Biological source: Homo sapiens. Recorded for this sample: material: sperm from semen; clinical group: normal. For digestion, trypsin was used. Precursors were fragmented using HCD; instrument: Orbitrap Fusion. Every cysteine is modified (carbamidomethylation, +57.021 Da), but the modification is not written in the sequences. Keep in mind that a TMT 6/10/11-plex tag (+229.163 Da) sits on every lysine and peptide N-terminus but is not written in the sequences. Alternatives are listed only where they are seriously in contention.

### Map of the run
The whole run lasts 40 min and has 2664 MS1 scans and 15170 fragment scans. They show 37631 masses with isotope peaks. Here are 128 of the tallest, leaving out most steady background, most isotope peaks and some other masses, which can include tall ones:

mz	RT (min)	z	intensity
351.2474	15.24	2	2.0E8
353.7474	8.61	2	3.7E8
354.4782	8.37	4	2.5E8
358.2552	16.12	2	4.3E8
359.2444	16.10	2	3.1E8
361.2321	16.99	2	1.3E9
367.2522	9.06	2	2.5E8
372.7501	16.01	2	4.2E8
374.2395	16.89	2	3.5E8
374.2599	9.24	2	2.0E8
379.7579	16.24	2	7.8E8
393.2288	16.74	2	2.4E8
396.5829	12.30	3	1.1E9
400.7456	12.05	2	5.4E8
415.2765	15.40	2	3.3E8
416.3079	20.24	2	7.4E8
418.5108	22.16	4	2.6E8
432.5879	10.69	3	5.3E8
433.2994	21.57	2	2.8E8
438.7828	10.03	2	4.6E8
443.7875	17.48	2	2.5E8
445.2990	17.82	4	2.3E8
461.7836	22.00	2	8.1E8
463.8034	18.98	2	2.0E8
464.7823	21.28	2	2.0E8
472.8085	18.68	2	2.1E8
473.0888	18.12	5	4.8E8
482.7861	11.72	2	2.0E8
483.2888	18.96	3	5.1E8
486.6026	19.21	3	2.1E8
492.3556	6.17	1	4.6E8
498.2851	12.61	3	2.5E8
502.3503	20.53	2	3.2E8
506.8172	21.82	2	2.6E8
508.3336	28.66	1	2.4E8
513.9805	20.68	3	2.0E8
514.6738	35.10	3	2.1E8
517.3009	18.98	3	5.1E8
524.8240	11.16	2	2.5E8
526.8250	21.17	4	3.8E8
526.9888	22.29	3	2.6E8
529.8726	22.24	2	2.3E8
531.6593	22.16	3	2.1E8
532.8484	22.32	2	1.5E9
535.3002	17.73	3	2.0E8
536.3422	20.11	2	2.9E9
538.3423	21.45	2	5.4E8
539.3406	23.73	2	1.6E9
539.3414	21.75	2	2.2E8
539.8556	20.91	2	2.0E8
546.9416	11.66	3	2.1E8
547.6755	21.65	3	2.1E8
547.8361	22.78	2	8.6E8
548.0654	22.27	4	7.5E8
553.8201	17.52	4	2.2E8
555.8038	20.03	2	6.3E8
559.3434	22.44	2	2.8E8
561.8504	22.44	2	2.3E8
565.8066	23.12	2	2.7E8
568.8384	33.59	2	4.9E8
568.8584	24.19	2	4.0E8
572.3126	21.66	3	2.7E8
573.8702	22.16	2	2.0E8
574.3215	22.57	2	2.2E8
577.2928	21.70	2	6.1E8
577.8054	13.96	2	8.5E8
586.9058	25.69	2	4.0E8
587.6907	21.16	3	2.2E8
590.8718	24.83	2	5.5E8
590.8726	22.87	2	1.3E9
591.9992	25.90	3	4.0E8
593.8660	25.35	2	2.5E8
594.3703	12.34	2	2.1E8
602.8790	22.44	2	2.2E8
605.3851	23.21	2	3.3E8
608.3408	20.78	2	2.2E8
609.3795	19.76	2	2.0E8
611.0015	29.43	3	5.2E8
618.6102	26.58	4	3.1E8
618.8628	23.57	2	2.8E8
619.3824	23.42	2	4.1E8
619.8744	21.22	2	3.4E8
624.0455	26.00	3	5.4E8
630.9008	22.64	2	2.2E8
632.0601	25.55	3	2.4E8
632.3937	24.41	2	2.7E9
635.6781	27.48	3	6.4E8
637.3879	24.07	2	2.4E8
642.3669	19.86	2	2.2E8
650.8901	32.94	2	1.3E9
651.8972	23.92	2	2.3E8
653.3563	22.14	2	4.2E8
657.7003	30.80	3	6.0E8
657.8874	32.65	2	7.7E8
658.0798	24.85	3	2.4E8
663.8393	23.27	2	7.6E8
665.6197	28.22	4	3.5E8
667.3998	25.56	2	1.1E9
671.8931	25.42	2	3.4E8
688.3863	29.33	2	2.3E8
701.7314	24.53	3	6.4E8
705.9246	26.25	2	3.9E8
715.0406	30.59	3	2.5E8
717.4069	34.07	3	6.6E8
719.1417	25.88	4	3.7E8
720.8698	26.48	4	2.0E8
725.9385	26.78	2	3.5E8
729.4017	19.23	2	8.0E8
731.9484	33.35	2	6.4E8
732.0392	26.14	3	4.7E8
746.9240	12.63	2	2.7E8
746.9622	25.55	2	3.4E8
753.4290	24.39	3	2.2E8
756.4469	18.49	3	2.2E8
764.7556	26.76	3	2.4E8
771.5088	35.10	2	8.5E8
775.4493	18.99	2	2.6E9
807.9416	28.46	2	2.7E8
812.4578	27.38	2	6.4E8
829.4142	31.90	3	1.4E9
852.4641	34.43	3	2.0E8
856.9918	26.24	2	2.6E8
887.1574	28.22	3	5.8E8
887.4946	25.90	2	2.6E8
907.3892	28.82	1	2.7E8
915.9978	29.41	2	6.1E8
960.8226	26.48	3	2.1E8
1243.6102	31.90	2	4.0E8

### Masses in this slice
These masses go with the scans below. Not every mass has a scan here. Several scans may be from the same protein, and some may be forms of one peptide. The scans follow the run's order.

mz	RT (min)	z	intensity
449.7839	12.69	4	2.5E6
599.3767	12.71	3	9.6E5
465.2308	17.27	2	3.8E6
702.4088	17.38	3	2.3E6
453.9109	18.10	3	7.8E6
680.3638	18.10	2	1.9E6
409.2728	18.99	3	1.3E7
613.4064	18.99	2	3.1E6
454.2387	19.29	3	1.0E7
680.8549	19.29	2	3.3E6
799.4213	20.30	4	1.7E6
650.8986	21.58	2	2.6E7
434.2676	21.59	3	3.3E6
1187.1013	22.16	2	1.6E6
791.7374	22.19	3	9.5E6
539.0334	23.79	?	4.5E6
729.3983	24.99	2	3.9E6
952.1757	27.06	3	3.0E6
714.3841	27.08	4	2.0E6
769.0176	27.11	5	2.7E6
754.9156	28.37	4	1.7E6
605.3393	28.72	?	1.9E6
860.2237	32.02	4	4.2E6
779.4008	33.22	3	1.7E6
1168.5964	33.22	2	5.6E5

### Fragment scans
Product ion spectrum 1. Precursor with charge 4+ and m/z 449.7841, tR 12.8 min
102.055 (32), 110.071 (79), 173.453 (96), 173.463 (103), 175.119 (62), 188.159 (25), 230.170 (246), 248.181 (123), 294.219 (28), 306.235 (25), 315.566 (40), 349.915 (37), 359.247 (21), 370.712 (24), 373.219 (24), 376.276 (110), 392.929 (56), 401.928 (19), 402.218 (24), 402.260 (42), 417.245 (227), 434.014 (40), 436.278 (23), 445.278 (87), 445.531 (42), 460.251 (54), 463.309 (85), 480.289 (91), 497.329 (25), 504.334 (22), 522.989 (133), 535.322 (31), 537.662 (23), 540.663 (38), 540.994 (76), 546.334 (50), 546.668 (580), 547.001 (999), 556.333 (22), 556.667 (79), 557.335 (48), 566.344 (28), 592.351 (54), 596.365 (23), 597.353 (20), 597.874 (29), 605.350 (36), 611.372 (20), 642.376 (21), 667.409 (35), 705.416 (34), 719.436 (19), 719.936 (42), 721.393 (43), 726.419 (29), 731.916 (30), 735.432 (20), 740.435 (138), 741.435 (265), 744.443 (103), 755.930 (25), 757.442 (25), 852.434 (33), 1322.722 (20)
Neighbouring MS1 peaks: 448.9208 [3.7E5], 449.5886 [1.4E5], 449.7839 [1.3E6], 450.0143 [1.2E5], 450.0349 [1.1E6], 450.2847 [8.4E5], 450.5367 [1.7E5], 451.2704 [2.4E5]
Explained peaks:
376.276  y1
463.309  y2
592.351  y3
721.393  y4
852.434  y5
605.350  y6^2
294.219  b1^2
315.566  b2^3
359.247  b3^3
402.260  b4^3
667.409  b5^2
445.278  b5^3
445.531  precursor-NH3^4
102.055  imm(E)
230.170  whole tag
Best hit: KKMEESK
Conf.: 0.90
Source protein: Heat shock protein HSP 90-beta (HSP90AB1, P08238) (or a close relative)

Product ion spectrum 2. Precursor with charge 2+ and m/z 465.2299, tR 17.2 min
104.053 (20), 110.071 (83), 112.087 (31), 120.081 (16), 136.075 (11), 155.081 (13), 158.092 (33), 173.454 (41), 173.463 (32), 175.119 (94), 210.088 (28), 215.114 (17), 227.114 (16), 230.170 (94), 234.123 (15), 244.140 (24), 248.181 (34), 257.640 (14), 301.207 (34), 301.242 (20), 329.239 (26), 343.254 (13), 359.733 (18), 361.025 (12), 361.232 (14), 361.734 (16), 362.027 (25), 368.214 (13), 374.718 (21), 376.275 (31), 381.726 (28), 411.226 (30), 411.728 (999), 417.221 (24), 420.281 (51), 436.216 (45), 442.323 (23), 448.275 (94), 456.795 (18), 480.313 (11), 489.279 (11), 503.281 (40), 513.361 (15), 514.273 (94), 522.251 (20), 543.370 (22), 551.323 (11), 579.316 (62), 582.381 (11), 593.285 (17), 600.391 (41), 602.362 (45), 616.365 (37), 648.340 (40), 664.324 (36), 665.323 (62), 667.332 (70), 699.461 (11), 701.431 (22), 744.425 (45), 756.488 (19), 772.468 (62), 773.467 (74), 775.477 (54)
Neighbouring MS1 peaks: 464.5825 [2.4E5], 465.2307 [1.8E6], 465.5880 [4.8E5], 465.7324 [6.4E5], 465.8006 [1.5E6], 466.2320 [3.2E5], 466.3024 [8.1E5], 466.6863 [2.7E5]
Explained peaks: none
Best hit: none found
Part of the spectrum fits: VIASVGR [z=2] - y1 175.119, b2 442.323, y5 489.279, b3 513.361, b4 600.391, y6 602.362, b5 699.461

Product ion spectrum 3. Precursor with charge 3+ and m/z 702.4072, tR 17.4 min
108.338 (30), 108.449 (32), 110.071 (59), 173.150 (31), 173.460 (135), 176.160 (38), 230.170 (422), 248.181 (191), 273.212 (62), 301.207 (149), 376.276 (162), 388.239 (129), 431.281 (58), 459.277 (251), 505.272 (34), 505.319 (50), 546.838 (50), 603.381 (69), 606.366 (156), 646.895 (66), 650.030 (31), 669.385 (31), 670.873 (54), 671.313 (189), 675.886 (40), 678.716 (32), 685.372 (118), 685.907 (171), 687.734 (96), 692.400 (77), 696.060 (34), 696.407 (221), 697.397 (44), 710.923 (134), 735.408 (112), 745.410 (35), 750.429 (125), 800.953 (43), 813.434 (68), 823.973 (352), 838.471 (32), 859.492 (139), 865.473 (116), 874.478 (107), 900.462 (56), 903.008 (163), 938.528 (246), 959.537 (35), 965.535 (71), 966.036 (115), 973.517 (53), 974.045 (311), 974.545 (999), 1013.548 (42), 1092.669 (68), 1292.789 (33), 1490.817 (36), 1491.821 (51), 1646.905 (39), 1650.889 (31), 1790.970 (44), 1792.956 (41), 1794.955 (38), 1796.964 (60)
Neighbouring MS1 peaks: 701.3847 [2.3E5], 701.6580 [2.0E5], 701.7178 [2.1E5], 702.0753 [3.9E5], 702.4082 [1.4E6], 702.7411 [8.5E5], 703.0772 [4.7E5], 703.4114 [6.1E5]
Explained peaks:
376.276  y1
505.319  y2
606.366  y3
735.408  y4
1092.669  y5
546.838  y5^2
603.381  y6^2
1292.789  y7
646.895  y7^2
710.923  y8^2
823.973  y10^2
859.492  y11^2
903.008  y12^2
301.207  b1
388.239  b2
459.277  b3
685.372  b5
813.434  b6
900.462  b7
1013.548  b8
685.907  b9^2
750.429  b10^2
800.953  b11^2
865.473  b12^2
273.212  a1
431.281  a3
696.407  precursor-H2O^3
230.170  whole tag
Best hit: ASAPEQSLKETEK
Conf.: 0.99
Source protein: Sperm protein associated with the nucleus on the X chromosome N4 (SPANXN4, Q5MJ08)

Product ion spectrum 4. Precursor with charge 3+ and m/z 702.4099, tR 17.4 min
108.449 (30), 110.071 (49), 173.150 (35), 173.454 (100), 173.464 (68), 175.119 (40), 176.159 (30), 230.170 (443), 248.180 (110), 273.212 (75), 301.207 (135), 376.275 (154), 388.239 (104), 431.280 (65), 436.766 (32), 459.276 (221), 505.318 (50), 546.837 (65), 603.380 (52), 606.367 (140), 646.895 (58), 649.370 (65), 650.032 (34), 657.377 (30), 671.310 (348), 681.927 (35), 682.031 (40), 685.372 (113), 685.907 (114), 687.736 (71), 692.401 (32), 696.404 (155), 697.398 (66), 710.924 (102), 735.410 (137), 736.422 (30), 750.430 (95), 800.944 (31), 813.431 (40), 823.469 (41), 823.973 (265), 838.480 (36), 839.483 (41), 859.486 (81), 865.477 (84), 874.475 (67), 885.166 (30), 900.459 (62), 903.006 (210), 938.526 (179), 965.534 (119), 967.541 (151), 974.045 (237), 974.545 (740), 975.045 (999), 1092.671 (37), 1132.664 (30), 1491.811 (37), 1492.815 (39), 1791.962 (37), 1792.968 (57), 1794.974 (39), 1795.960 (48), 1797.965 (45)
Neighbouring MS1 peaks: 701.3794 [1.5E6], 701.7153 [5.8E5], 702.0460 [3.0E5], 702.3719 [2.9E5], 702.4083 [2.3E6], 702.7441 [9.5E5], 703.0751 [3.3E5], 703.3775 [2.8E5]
The same precursor as scan 3 and at about the same time. Recurring here: scan 3's y5, y5^2, y6^2, y7^2, y8^2, y10^2, y11^2 and y12^2.
Explained peaks:
376.275  y1
505.318  y2
606.367  y3
735.410  y4
1092.671  y5
546.837  y5^2
603.380  y6^2
646.895  y7^2
710.924  y8^2
823.973  y10^2
859.486  y11^2
903.006  y12^2
301.207  b1
388.239  b2
459.276  b3
685.372  b5
813.431  b6
900.459  b7
685.907  b9^2
750.430  b10^2
800.944  b11^2
865.477  b12^2
273.212  a1
431.280  a3
657.377  a5
696.404  precursor-H2O^3
230.170  whole tag
Best hit: ASAPEQSLKETEK
Conf.: 0.99
Source protein: Sperm protein associated with the nucleus on the X chromosome N4 (SPANXN4, Q5MJ08)

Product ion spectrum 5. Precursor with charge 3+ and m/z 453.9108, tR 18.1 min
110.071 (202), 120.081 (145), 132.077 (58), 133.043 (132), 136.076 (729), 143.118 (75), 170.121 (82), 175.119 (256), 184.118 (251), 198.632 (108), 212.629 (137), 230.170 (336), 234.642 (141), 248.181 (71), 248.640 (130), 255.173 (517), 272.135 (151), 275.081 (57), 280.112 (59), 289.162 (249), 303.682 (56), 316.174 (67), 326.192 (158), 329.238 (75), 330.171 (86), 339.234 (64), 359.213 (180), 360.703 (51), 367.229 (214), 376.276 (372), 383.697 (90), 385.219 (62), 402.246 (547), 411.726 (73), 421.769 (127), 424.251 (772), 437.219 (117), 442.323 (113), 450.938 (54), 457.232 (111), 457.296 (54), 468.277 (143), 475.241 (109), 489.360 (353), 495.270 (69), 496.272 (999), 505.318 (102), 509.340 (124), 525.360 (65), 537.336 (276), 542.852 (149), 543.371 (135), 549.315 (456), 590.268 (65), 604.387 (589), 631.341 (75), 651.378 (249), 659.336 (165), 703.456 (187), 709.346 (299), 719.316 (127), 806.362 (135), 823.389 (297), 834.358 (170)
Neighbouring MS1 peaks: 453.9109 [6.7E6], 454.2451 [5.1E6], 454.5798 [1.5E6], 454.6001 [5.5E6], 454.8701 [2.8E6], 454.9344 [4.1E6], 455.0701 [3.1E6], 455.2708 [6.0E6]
Explained peaks:
175.119  y1
289.162  y2
402.246  y3
549.315  y4
709.346  y5
823.389  y6
367.229  b1
184.118  b1^2
424.251  b2
212.629  b2^2
537.336  b3
651.378  b4
326.192  b4^2
272.135  y2-NH3
385.219  y3-NH3
806.362  y6-NH3
339.234  a1
509.340  a3
110.071  imm(H)
120.081  imm(F)
133.043  imm(C(cam))
230.170  whole tag
Best hit: HGINCFINR
Conf.: 0.99
Source protein: T-complex protein 1 subunit beta (CCT2, P78371)

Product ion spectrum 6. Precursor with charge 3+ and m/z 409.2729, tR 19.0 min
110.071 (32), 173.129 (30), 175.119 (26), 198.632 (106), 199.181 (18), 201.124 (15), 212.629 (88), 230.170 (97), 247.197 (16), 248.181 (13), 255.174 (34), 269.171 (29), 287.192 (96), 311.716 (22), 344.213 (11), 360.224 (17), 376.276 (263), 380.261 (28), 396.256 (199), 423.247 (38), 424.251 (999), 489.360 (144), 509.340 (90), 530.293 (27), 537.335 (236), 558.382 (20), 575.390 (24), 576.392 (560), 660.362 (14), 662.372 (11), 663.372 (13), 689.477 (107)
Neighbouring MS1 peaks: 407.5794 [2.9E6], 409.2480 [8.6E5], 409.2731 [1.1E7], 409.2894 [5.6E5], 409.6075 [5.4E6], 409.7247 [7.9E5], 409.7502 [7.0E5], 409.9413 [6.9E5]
Explained peaks:
376.276  y1
489.360  y2
576.392  y3
689.477  y4
287.192  b1
424.251  b2
212.629  b2^2
537.335  b3
269.171  b3^2
558.382  y3-H2O
360.224  b5-H2O^2
396.256  a2
509.340  a3
173.129  int(IS-CO)
201.124  int(IS)
110.071  imm(H)
230.170  whole tag
Best hit: GHIISLK
Conf.: 0.99
Source protein: Dynein axonemal intermediate chain 1 (DNAI1, Q9UI46)

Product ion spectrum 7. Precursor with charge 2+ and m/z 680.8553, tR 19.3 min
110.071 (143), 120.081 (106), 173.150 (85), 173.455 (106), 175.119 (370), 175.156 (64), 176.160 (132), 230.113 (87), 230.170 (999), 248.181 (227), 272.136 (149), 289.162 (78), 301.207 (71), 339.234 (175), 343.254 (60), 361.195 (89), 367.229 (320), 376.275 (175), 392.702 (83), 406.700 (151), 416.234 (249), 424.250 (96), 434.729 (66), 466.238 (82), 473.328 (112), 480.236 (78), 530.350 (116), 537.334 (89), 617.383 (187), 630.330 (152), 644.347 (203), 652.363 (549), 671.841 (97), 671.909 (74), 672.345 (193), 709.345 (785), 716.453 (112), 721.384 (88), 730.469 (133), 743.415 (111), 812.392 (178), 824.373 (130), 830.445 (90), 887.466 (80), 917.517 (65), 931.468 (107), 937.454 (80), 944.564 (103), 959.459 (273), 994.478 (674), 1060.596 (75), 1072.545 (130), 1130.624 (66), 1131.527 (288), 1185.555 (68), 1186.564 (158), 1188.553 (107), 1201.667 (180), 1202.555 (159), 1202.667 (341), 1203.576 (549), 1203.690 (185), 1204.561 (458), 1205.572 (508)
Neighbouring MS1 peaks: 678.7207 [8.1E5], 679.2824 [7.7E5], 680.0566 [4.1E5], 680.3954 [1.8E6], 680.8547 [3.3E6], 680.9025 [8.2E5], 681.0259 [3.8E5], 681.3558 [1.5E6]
Against scan 5, this peptide measures about 0.99 Da heavier. Shared peaks include scan 5's b1, b2, b3, y1, y2 and y5. Shifted by that mass: that scan's b4 to 652.363, y6 to 824.373.
Explained peaks:
175.119  y1
289.162  y2
709.345  y5
824.373  y6
937.454  y7
994.478  y8
367.229  b1
424.250  b2
537.334  b3
652.363  b4
812.392  b5
406.700  b5^2
959.459  b6
480.236  b6^2
1072.545  b7
272.136  y2-NH3
339.234  a1
931.468  a6
672.345  precursor-NH3^2
110.071  imm(H)
120.081  imm(F)
230.170  whole tag
Best hit: HGIN(+0.98)CFINR
Conf.: 0.99
Source protein: T-complex protein 1 subunit beta (CCT2, P78371)

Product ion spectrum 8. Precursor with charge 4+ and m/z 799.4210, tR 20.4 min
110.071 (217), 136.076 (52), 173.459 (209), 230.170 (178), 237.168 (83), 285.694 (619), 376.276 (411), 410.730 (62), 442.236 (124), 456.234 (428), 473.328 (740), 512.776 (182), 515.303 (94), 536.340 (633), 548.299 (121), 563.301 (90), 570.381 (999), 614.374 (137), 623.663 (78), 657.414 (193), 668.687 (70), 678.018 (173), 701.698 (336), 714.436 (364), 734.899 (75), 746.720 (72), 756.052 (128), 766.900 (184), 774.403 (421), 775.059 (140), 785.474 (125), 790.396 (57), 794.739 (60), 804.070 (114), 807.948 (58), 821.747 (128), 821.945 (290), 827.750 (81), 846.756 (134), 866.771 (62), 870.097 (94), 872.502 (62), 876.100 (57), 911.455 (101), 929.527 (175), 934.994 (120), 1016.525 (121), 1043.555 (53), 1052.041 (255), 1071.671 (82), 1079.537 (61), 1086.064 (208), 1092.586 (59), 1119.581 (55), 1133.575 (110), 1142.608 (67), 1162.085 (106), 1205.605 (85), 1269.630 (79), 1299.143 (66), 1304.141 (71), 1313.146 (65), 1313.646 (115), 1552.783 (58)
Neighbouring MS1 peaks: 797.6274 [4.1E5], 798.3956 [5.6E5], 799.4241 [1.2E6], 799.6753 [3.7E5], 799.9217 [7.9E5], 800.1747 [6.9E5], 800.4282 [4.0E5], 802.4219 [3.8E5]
Explained peaks:
376.276  y1
473.328  y2
237.168  y2^2
570.381  y3
285.694  y3^2
657.414  y4
714.436  y5
785.474  y6
872.502  y7
929.527  y8
1092.586  y9
1552.783  y13
1086.064  y16^2
1142.608  y17^2
515.303  b3
614.374  b4
774.403  b5
911.455  b6
456.234  b6^2
512.776  b7^2
563.301  b8^2
821.945  b10^2
548.299  b10^3
934.994  b12^2
623.663  b12^3
1016.525  b13^2
678.018  b13^3
1052.041  b14^2
701.698  b14^3
1133.575  b15^2
756.052  b15^3
1162.085  b16^2
775.059  b16^3
1205.605  b17^2
804.070  b17^3
827.750  b18^3
1269.630  b19^2
846.756  b19^3
1313.146  b20^2
1304.141  b20-H2O^2
110.071  imm(H)
136.076  imm(Y)
230.170  whole tag
1313.646  b20^2 iso1
Best hit: VGEVCHITCKPEYAYGSAGSPPK
Conf.: 0.99
Source protein: Peptidyl-prolyl cis-trans isomerase FKBP4 (FKBP4, Q02790)

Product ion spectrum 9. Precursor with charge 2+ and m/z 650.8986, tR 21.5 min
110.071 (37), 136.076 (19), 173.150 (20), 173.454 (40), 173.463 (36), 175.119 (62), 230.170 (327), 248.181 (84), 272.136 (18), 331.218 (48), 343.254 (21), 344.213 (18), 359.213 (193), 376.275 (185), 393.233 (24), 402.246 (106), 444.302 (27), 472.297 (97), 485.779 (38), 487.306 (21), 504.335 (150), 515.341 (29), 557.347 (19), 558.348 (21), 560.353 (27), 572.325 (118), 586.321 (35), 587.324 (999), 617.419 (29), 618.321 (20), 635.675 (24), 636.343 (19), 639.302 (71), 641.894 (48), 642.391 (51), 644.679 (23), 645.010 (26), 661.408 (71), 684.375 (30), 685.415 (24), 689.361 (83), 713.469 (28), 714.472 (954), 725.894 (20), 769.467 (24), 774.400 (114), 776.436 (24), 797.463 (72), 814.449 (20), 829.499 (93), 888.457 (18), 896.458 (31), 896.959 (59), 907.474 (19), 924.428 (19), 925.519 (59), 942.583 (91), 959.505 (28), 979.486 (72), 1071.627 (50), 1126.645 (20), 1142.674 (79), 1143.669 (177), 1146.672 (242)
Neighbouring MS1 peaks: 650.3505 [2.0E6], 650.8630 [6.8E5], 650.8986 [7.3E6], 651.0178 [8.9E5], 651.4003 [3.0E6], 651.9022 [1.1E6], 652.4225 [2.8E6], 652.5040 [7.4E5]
Explained peaks:
376.275  y1
504.335  y2
617.419  y3
714.472  y4
829.499  y5
942.583  y6
359.213  b1
472.297  b2
587.324  b3
684.375  b4
797.463  b5
925.519  b6
487.306  y2-NH3
331.218  a1
444.302  a2
769.467  a5
641.894  precursor-H2O^2
642.391  precursor-NH3^2
230.170  whole tag
Best hit: ELDPIQK
Conf.: 0.99
Source protein: ATP synthase peripheral stalk subunit F6, mitochondrial (ATP5PF, P18859)

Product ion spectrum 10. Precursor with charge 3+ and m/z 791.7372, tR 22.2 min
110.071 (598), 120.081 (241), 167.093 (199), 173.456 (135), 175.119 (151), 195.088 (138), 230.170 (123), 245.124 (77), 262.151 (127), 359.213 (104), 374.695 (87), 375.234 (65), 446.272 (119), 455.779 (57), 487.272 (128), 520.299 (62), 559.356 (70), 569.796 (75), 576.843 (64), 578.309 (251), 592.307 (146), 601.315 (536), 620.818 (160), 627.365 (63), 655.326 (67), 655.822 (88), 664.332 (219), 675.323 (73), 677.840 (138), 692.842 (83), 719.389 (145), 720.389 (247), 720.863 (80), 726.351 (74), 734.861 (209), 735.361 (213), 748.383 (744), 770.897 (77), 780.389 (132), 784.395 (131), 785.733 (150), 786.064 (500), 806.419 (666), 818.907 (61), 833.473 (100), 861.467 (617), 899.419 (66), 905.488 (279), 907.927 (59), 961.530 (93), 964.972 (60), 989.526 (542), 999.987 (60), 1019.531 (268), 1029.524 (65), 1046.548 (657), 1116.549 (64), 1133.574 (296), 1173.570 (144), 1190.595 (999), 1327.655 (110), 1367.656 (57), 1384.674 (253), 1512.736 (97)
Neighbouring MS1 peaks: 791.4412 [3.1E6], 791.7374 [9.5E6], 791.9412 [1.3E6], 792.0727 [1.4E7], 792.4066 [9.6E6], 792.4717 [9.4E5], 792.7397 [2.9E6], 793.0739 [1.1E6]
Explained peaks:
175.119  y1
262.151  y2
375.234  y3
446.272  y4
559.356  y5
719.389  y6
806.419  y7
905.488  y8
1019.531  y9
1133.574  y10
1190.595  y11
1327.655  y12
664.332  y12^2
1384.674  y13
692.842  y13^2
1512.736  y14
359.213  b1
487.272  b2
601.315  b3
748.383  b4
861.467  b5
989.526  b6
1046.548  b7
592.307  b8^2
620.818  b9^2
677.840  b10^2
734.861  b11^2
784.395  b12^2
907.927  b14^2
999.987  b16^2
245.124  y2-NH3
1116.549  y10-NH3
1173.570  y11-NH3
655.326  y12-H2O^2
655.822  y12-NH3^2
1367.656  y13-NH3
1029.524  b7-NH3
726.351  b11-NH3^2
818.907  b13-H2O^2
899.419  b14-NH3^2
720.389  a4
833.473  a5
961.530  a6
785.733  precursor-H2O^3
786.064  precursor-NH3^3
167.093  int(GH-CO)
195.088  int(GH)
110.071  imm(H)
120.081  imm(F)
230.170  whole tag
735.361  b11^2 iso1
Best hit: EQNFLQGHGNNVSCLAISR
Conf.: 0.99
Source protein: Cilia- and flagella-associated protein 52 (CFAP52, Q8N1V2)

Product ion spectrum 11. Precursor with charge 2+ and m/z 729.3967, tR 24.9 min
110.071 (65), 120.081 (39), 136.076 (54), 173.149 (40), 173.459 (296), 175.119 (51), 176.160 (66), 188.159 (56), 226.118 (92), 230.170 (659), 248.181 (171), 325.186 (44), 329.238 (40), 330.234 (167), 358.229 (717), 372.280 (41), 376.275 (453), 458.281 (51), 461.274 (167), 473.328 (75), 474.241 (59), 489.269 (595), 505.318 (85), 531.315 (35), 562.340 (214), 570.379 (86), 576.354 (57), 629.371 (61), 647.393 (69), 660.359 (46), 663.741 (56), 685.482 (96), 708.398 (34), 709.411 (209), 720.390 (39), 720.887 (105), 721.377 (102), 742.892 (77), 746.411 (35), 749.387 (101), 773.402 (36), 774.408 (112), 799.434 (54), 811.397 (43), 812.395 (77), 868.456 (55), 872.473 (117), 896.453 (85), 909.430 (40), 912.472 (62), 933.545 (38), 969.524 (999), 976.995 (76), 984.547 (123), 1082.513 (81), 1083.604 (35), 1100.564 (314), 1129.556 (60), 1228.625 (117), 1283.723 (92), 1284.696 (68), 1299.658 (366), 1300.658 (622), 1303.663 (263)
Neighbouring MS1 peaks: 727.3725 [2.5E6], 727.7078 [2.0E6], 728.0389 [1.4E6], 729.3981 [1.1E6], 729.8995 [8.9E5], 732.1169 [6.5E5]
Explained peaks:
376.275  y1
505.318  y2
562.340  y3
709.411  y4
872.473  y5
969.524  y6
1100.564  y7
358.229  b1
489.269  b2
749.387  b4
896.453  b5
1082.513  b7
330.234  a1
461.274  a2
868.456  a5
720.390  precursor-H2O^2
720.887  precursor-NH3^2
120.081  imm(F)
136.076  imm(Y)
230.170  whole tag
Best hit: QMPYFGEK
Conf.: 0.99
Source protein: Unconventional myosin-Ie (MYO1E, Q12965)

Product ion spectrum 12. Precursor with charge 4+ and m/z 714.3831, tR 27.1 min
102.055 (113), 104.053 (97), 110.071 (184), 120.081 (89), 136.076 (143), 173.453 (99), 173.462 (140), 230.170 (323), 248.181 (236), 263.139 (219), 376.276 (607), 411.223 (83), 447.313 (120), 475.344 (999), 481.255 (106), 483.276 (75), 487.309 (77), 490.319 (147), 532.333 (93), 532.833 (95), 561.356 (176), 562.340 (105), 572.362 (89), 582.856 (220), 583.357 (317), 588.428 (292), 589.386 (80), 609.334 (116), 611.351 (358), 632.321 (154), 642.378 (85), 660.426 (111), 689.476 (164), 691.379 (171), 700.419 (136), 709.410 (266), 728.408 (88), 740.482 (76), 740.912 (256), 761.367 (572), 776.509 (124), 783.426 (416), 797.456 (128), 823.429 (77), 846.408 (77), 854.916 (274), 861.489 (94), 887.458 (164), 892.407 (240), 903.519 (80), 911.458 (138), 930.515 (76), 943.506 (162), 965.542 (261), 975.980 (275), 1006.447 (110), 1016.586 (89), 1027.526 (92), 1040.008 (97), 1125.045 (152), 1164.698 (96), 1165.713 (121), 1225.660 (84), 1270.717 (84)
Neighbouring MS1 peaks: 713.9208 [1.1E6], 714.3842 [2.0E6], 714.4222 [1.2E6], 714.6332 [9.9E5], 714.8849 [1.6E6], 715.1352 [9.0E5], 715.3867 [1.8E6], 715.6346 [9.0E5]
Explained peaks:
376.276  y1
475.344  y2
588.428  y3
689.476  y4
776.509  y5
632.321  b3
761.367  b4
892.407  b5
1006.447  b6
854.916  b10^2
911.458  b11^2
975.980  b12^2
1040.008  b13^2
1016.586  y7-NH3
846.408  b10-NH3^2
1125.045  b15-H2O^2
102.055  imm(E)
104.053  imm(M)
230.170  whole tag
Best hit: ESWEMNSEEKLEQSTIVK
Conf.: 0.99
Source protein: Peptidyl-prolyl cis-trans isomerase FKBP4 (FKBP4, Q02790)

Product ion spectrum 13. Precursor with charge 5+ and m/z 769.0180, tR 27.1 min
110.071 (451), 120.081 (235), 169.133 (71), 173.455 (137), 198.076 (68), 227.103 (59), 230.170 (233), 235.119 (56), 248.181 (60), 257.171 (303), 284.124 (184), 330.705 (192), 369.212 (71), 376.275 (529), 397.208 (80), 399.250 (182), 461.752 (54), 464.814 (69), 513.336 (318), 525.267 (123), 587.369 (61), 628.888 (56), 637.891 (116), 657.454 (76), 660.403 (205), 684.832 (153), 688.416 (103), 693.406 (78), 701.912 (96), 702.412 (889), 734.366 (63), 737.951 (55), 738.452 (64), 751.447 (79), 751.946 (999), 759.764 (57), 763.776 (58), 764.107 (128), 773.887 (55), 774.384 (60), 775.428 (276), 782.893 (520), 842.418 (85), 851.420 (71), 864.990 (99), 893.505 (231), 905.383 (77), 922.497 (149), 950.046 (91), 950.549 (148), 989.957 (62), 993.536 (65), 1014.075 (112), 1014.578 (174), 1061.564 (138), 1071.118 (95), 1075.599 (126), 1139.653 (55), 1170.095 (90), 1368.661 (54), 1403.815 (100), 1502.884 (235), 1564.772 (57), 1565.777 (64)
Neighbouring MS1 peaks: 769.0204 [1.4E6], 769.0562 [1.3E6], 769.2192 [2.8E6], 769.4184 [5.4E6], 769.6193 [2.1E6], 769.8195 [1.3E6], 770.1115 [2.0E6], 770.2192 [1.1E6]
Explained peaks:
376.275  y1
513.336  y2
257.171  y2^2
660.403  y3
330.705  y3^2
775.428  y4
922.497  y5
461.752  y5^2
993.536  y6
1368.661  y10
684.832  y10^2
734.366  y11^2
1564.772  y12
782.893  y12^2
851.420  y13^2
1170.095  y19^2
464.814  b4^2
587.369  b7^2
637.891  b8^2
1403.815  b9
702.412  b9^2
1502.884  b10
751.946  b10^2
864.990  b12^2
893.505  b13^2
950.046  b14^2
1014.075  b15^2
759.764  b17^3
773.887  y12-H2O^2
774.384  y12-NH3^2
842.418  y13-H2O^2
628.888  b8-H2O^2
693.406  b9-H2O^2
227.103  int(PE)
235.119  int(HP)
284.124  int(PEG)
397.208  int(PEGL)
525.267  int(PEGLQ)
110.071  imm(H)
120.081  imm(F)
230.170  whole tag
950.549  b14^2 iso1
1014.578  b15^2 iso1
1565.777  y12 iso1
Best hit: LKVEGSTTEVPEGLQLHPVGCGTAFDFHK
Conf.: 0.99
Source protein: Dynein axonemal intermediate chain 1 (DNAI1, Q9UI46)

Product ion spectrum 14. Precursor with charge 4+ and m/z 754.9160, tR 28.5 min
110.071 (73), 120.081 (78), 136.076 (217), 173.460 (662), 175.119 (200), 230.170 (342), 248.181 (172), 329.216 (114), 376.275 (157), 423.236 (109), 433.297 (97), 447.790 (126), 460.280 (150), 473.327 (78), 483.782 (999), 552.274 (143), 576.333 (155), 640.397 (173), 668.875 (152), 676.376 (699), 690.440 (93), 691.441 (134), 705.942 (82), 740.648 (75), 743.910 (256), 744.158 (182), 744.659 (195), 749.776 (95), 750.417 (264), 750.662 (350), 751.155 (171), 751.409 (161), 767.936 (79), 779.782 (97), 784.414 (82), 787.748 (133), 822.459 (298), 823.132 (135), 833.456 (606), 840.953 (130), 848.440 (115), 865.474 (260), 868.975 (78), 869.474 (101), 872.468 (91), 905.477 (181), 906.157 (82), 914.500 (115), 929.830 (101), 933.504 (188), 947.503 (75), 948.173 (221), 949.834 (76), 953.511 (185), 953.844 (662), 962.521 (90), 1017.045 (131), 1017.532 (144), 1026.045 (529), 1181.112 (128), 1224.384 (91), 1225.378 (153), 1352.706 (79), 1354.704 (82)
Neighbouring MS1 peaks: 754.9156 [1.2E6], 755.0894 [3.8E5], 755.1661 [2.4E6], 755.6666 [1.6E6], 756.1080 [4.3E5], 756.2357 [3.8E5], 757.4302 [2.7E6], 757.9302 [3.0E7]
Explained peaks:
175.119  y1
423.236  y3
552.274  y4
576.333  y7^2
676.376  y9^2
784.414  y11^2
840.953  y12^2
905.477  y13^2
1026.045  y15^2
872.468  y20^3
906.157  y21^3
329.216  b4^2
483.782  b7^2
668.875  b10^2
833.456  b13^2
868.975  b14^2
933.504  b15^2
822.459  b18^3
865.474  b19^3
914.500  b20^3
948.173  b21^3
953.511  y14-NH3^2
1017.045  y15-H2O^2
1017.532  y15-NH3^2
640.397  b4-NH3
473.327  a3
750.417  precursor-H2O^4
750.662  precursor-NH3^4
120.081  imm(F)
230.170  whole tag
869.474  b14^2 iso1
Best hit: ATVRPPDQLELTDAELKEEFTR
Conf.: 0.99
Source protein: Dynein axonemal intermediate chain 1 (DNAI1, Q9UI46)

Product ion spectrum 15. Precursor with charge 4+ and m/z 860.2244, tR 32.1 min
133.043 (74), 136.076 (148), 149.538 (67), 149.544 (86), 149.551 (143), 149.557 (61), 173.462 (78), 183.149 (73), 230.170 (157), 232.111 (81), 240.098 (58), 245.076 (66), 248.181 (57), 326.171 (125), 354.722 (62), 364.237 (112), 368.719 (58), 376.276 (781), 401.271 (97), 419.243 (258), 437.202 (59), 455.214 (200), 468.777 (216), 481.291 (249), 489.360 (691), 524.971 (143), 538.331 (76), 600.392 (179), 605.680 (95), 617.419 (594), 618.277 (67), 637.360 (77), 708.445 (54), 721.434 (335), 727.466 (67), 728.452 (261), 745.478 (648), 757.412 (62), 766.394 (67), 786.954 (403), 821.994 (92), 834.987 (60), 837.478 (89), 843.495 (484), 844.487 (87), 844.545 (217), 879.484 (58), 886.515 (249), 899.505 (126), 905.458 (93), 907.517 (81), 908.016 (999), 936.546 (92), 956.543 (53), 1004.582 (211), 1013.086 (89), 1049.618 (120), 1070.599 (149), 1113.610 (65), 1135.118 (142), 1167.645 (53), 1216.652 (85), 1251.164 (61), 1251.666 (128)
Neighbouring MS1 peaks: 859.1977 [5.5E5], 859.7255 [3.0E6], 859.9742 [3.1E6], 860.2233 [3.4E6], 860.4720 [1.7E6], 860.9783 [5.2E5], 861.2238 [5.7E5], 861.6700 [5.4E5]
Explained peaks:
376.276  y1
489.360  y2
617.419  y3
745.478  y4
844.545  y5
1004.582  y6
1167.645  y7
956.543  b12^2
1070.599  b14^2
1135.118  b15^2
1216.652  b16^2
600.392  y3-NH3
727.466  y4-H2O
728.452  y4-NH3
326.171  int(PID)
455.214  int(EPID)
618.277  int(PIDEY)
133.043  imm(C(cam))
136.076  imm(Y)
230.170  whole tag
Best hit: KRGFEVVYM(+15.99)TEPIDEYCVQQLK via the M+2 peak
Conf.: 0.90
Source protein: Heat shock protein HSP 90-beta (HSP90AB1, P08238)

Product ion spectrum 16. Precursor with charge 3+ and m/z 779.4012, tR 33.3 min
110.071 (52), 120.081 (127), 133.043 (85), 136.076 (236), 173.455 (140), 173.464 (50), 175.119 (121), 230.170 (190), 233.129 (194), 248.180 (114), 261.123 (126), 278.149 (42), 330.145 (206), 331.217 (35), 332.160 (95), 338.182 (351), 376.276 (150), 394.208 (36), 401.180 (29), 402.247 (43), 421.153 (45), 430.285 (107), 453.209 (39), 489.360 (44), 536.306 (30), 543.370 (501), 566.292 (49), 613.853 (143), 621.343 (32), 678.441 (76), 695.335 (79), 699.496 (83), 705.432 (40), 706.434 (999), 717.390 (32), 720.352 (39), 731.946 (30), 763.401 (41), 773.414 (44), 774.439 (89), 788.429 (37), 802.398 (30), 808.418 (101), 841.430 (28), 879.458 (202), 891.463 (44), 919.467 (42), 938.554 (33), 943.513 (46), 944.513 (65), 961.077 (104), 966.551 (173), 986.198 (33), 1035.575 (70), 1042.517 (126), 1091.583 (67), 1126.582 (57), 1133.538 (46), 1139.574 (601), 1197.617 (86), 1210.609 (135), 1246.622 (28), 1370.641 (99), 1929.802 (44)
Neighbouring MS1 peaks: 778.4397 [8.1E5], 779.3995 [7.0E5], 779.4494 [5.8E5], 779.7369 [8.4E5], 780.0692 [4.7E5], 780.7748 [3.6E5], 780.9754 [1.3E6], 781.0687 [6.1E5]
Explained peaks:
175.119  y1
338.182  y2
453.209  y3
566.292  y4
695.335  y5
808.418  y6
879.458  y7
1042.517  y8
1139.574  y9
1210.609  y10
1370.641  y11
331.217  b1
430.285  b2
543.370  b3
706.434  b4
966.551  b6
1126.582  b7
1197.617  b8
678.441  a4
938.554  a6
233.129  int(YP-CO)
261.123  int(YP)
332.160  int(APY)
421.153  int(PYC)
133.043  imm(C(cam))
136.076  imm(Y)
230.170  whole tag
Best hit: TVLYPYCAPYALELDYR
Conf.: 0.99
Source protein: 2',5'-phosphodiesterase 12 (PDE12, Q6L8Q7)

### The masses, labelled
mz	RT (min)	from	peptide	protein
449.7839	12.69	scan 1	KKMEESK	HSP90AB1 (or a close relative)
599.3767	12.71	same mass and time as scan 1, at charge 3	KKMEESK	HSP90AB1 (or a close relative)
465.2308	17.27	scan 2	not assigned	-
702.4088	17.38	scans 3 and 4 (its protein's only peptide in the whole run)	ASAPEQSLKETEK	SPANXN4 (rests on one peptide)
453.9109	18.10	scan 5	HGINCFINR	CCT2
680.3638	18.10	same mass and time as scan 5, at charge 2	HGINCFINR	CCT2
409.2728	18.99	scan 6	GHIISLK	DNAI1
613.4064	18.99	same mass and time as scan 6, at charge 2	GHIISLK	DNAI1
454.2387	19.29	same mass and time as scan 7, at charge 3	HGIN(+0.98)CFINR	CCT2
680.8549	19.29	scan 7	HGIN(+0.98)CFINR	CCT2
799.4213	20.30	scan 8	VGEVCHITCKPEYAYGSAGSPPK	FKBP4
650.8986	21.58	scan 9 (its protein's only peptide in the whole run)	ELDPIQK	ATP5PF (rests on one peptide)
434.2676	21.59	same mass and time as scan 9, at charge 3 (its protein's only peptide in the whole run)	ELDPIQK	ATP5PF (rests on one peptide)
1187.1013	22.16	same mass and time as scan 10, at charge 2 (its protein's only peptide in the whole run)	EQNFLQGHGNNVSCLAISR	CFAP52 (rests on one peptide)
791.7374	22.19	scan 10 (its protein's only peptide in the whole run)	EQNFLQGHGNNVSCLAISR	CFAP52 (rests on one peptide)
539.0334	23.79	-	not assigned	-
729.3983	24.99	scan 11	QMPYFGEK	MYO1E
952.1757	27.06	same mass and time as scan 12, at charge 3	ESWEMNSEEKLEQSTIVK	FKBP4
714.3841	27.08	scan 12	ESWEMNSEEKLEQSTIVK	FKBP4
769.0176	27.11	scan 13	LKVEGSTTEVPEGLQLHPVGCGTAFDFHK	DNAI1
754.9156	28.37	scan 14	ATVRPPDQLELTDAELKEEFTR	DNAI1
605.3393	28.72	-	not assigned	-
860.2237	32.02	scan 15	KRGFEVVYM(+15.99)TEPIDEYCVQQLK via the M+2 peak	HSP90AB1
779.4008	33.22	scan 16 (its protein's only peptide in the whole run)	TVLYPYCAPYALELDYR	PDE12 (rests on one peptide)
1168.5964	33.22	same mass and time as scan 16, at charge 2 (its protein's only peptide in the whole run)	TVLYPYCAPYALELDYR	PDE12 (rests on one peptide)

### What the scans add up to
- Scans 1 and 15: 2 peptides of Heat shock protein HSP 90-beta (HSP90AB1, P08238). These scans cover residues 505-526 and 551-557 of its 724 residues. 1 of the peptides could also come from a close relative.
- Scans 6, 13 and 14: 3 peptides of Dynein axonemal intermediate chain 1 (DNAI1, Q9UI46). These scans cover residues 47-68, 478-506 and 651-657 of its 699 residues.
- Scans 8 and 12: 2 peptides of Peptidyl-prolyl cis-trans isomerase FKBP4 (FKBP4, Q02790). These scans cover residues 99-121 and 257-274 of its 459 residues.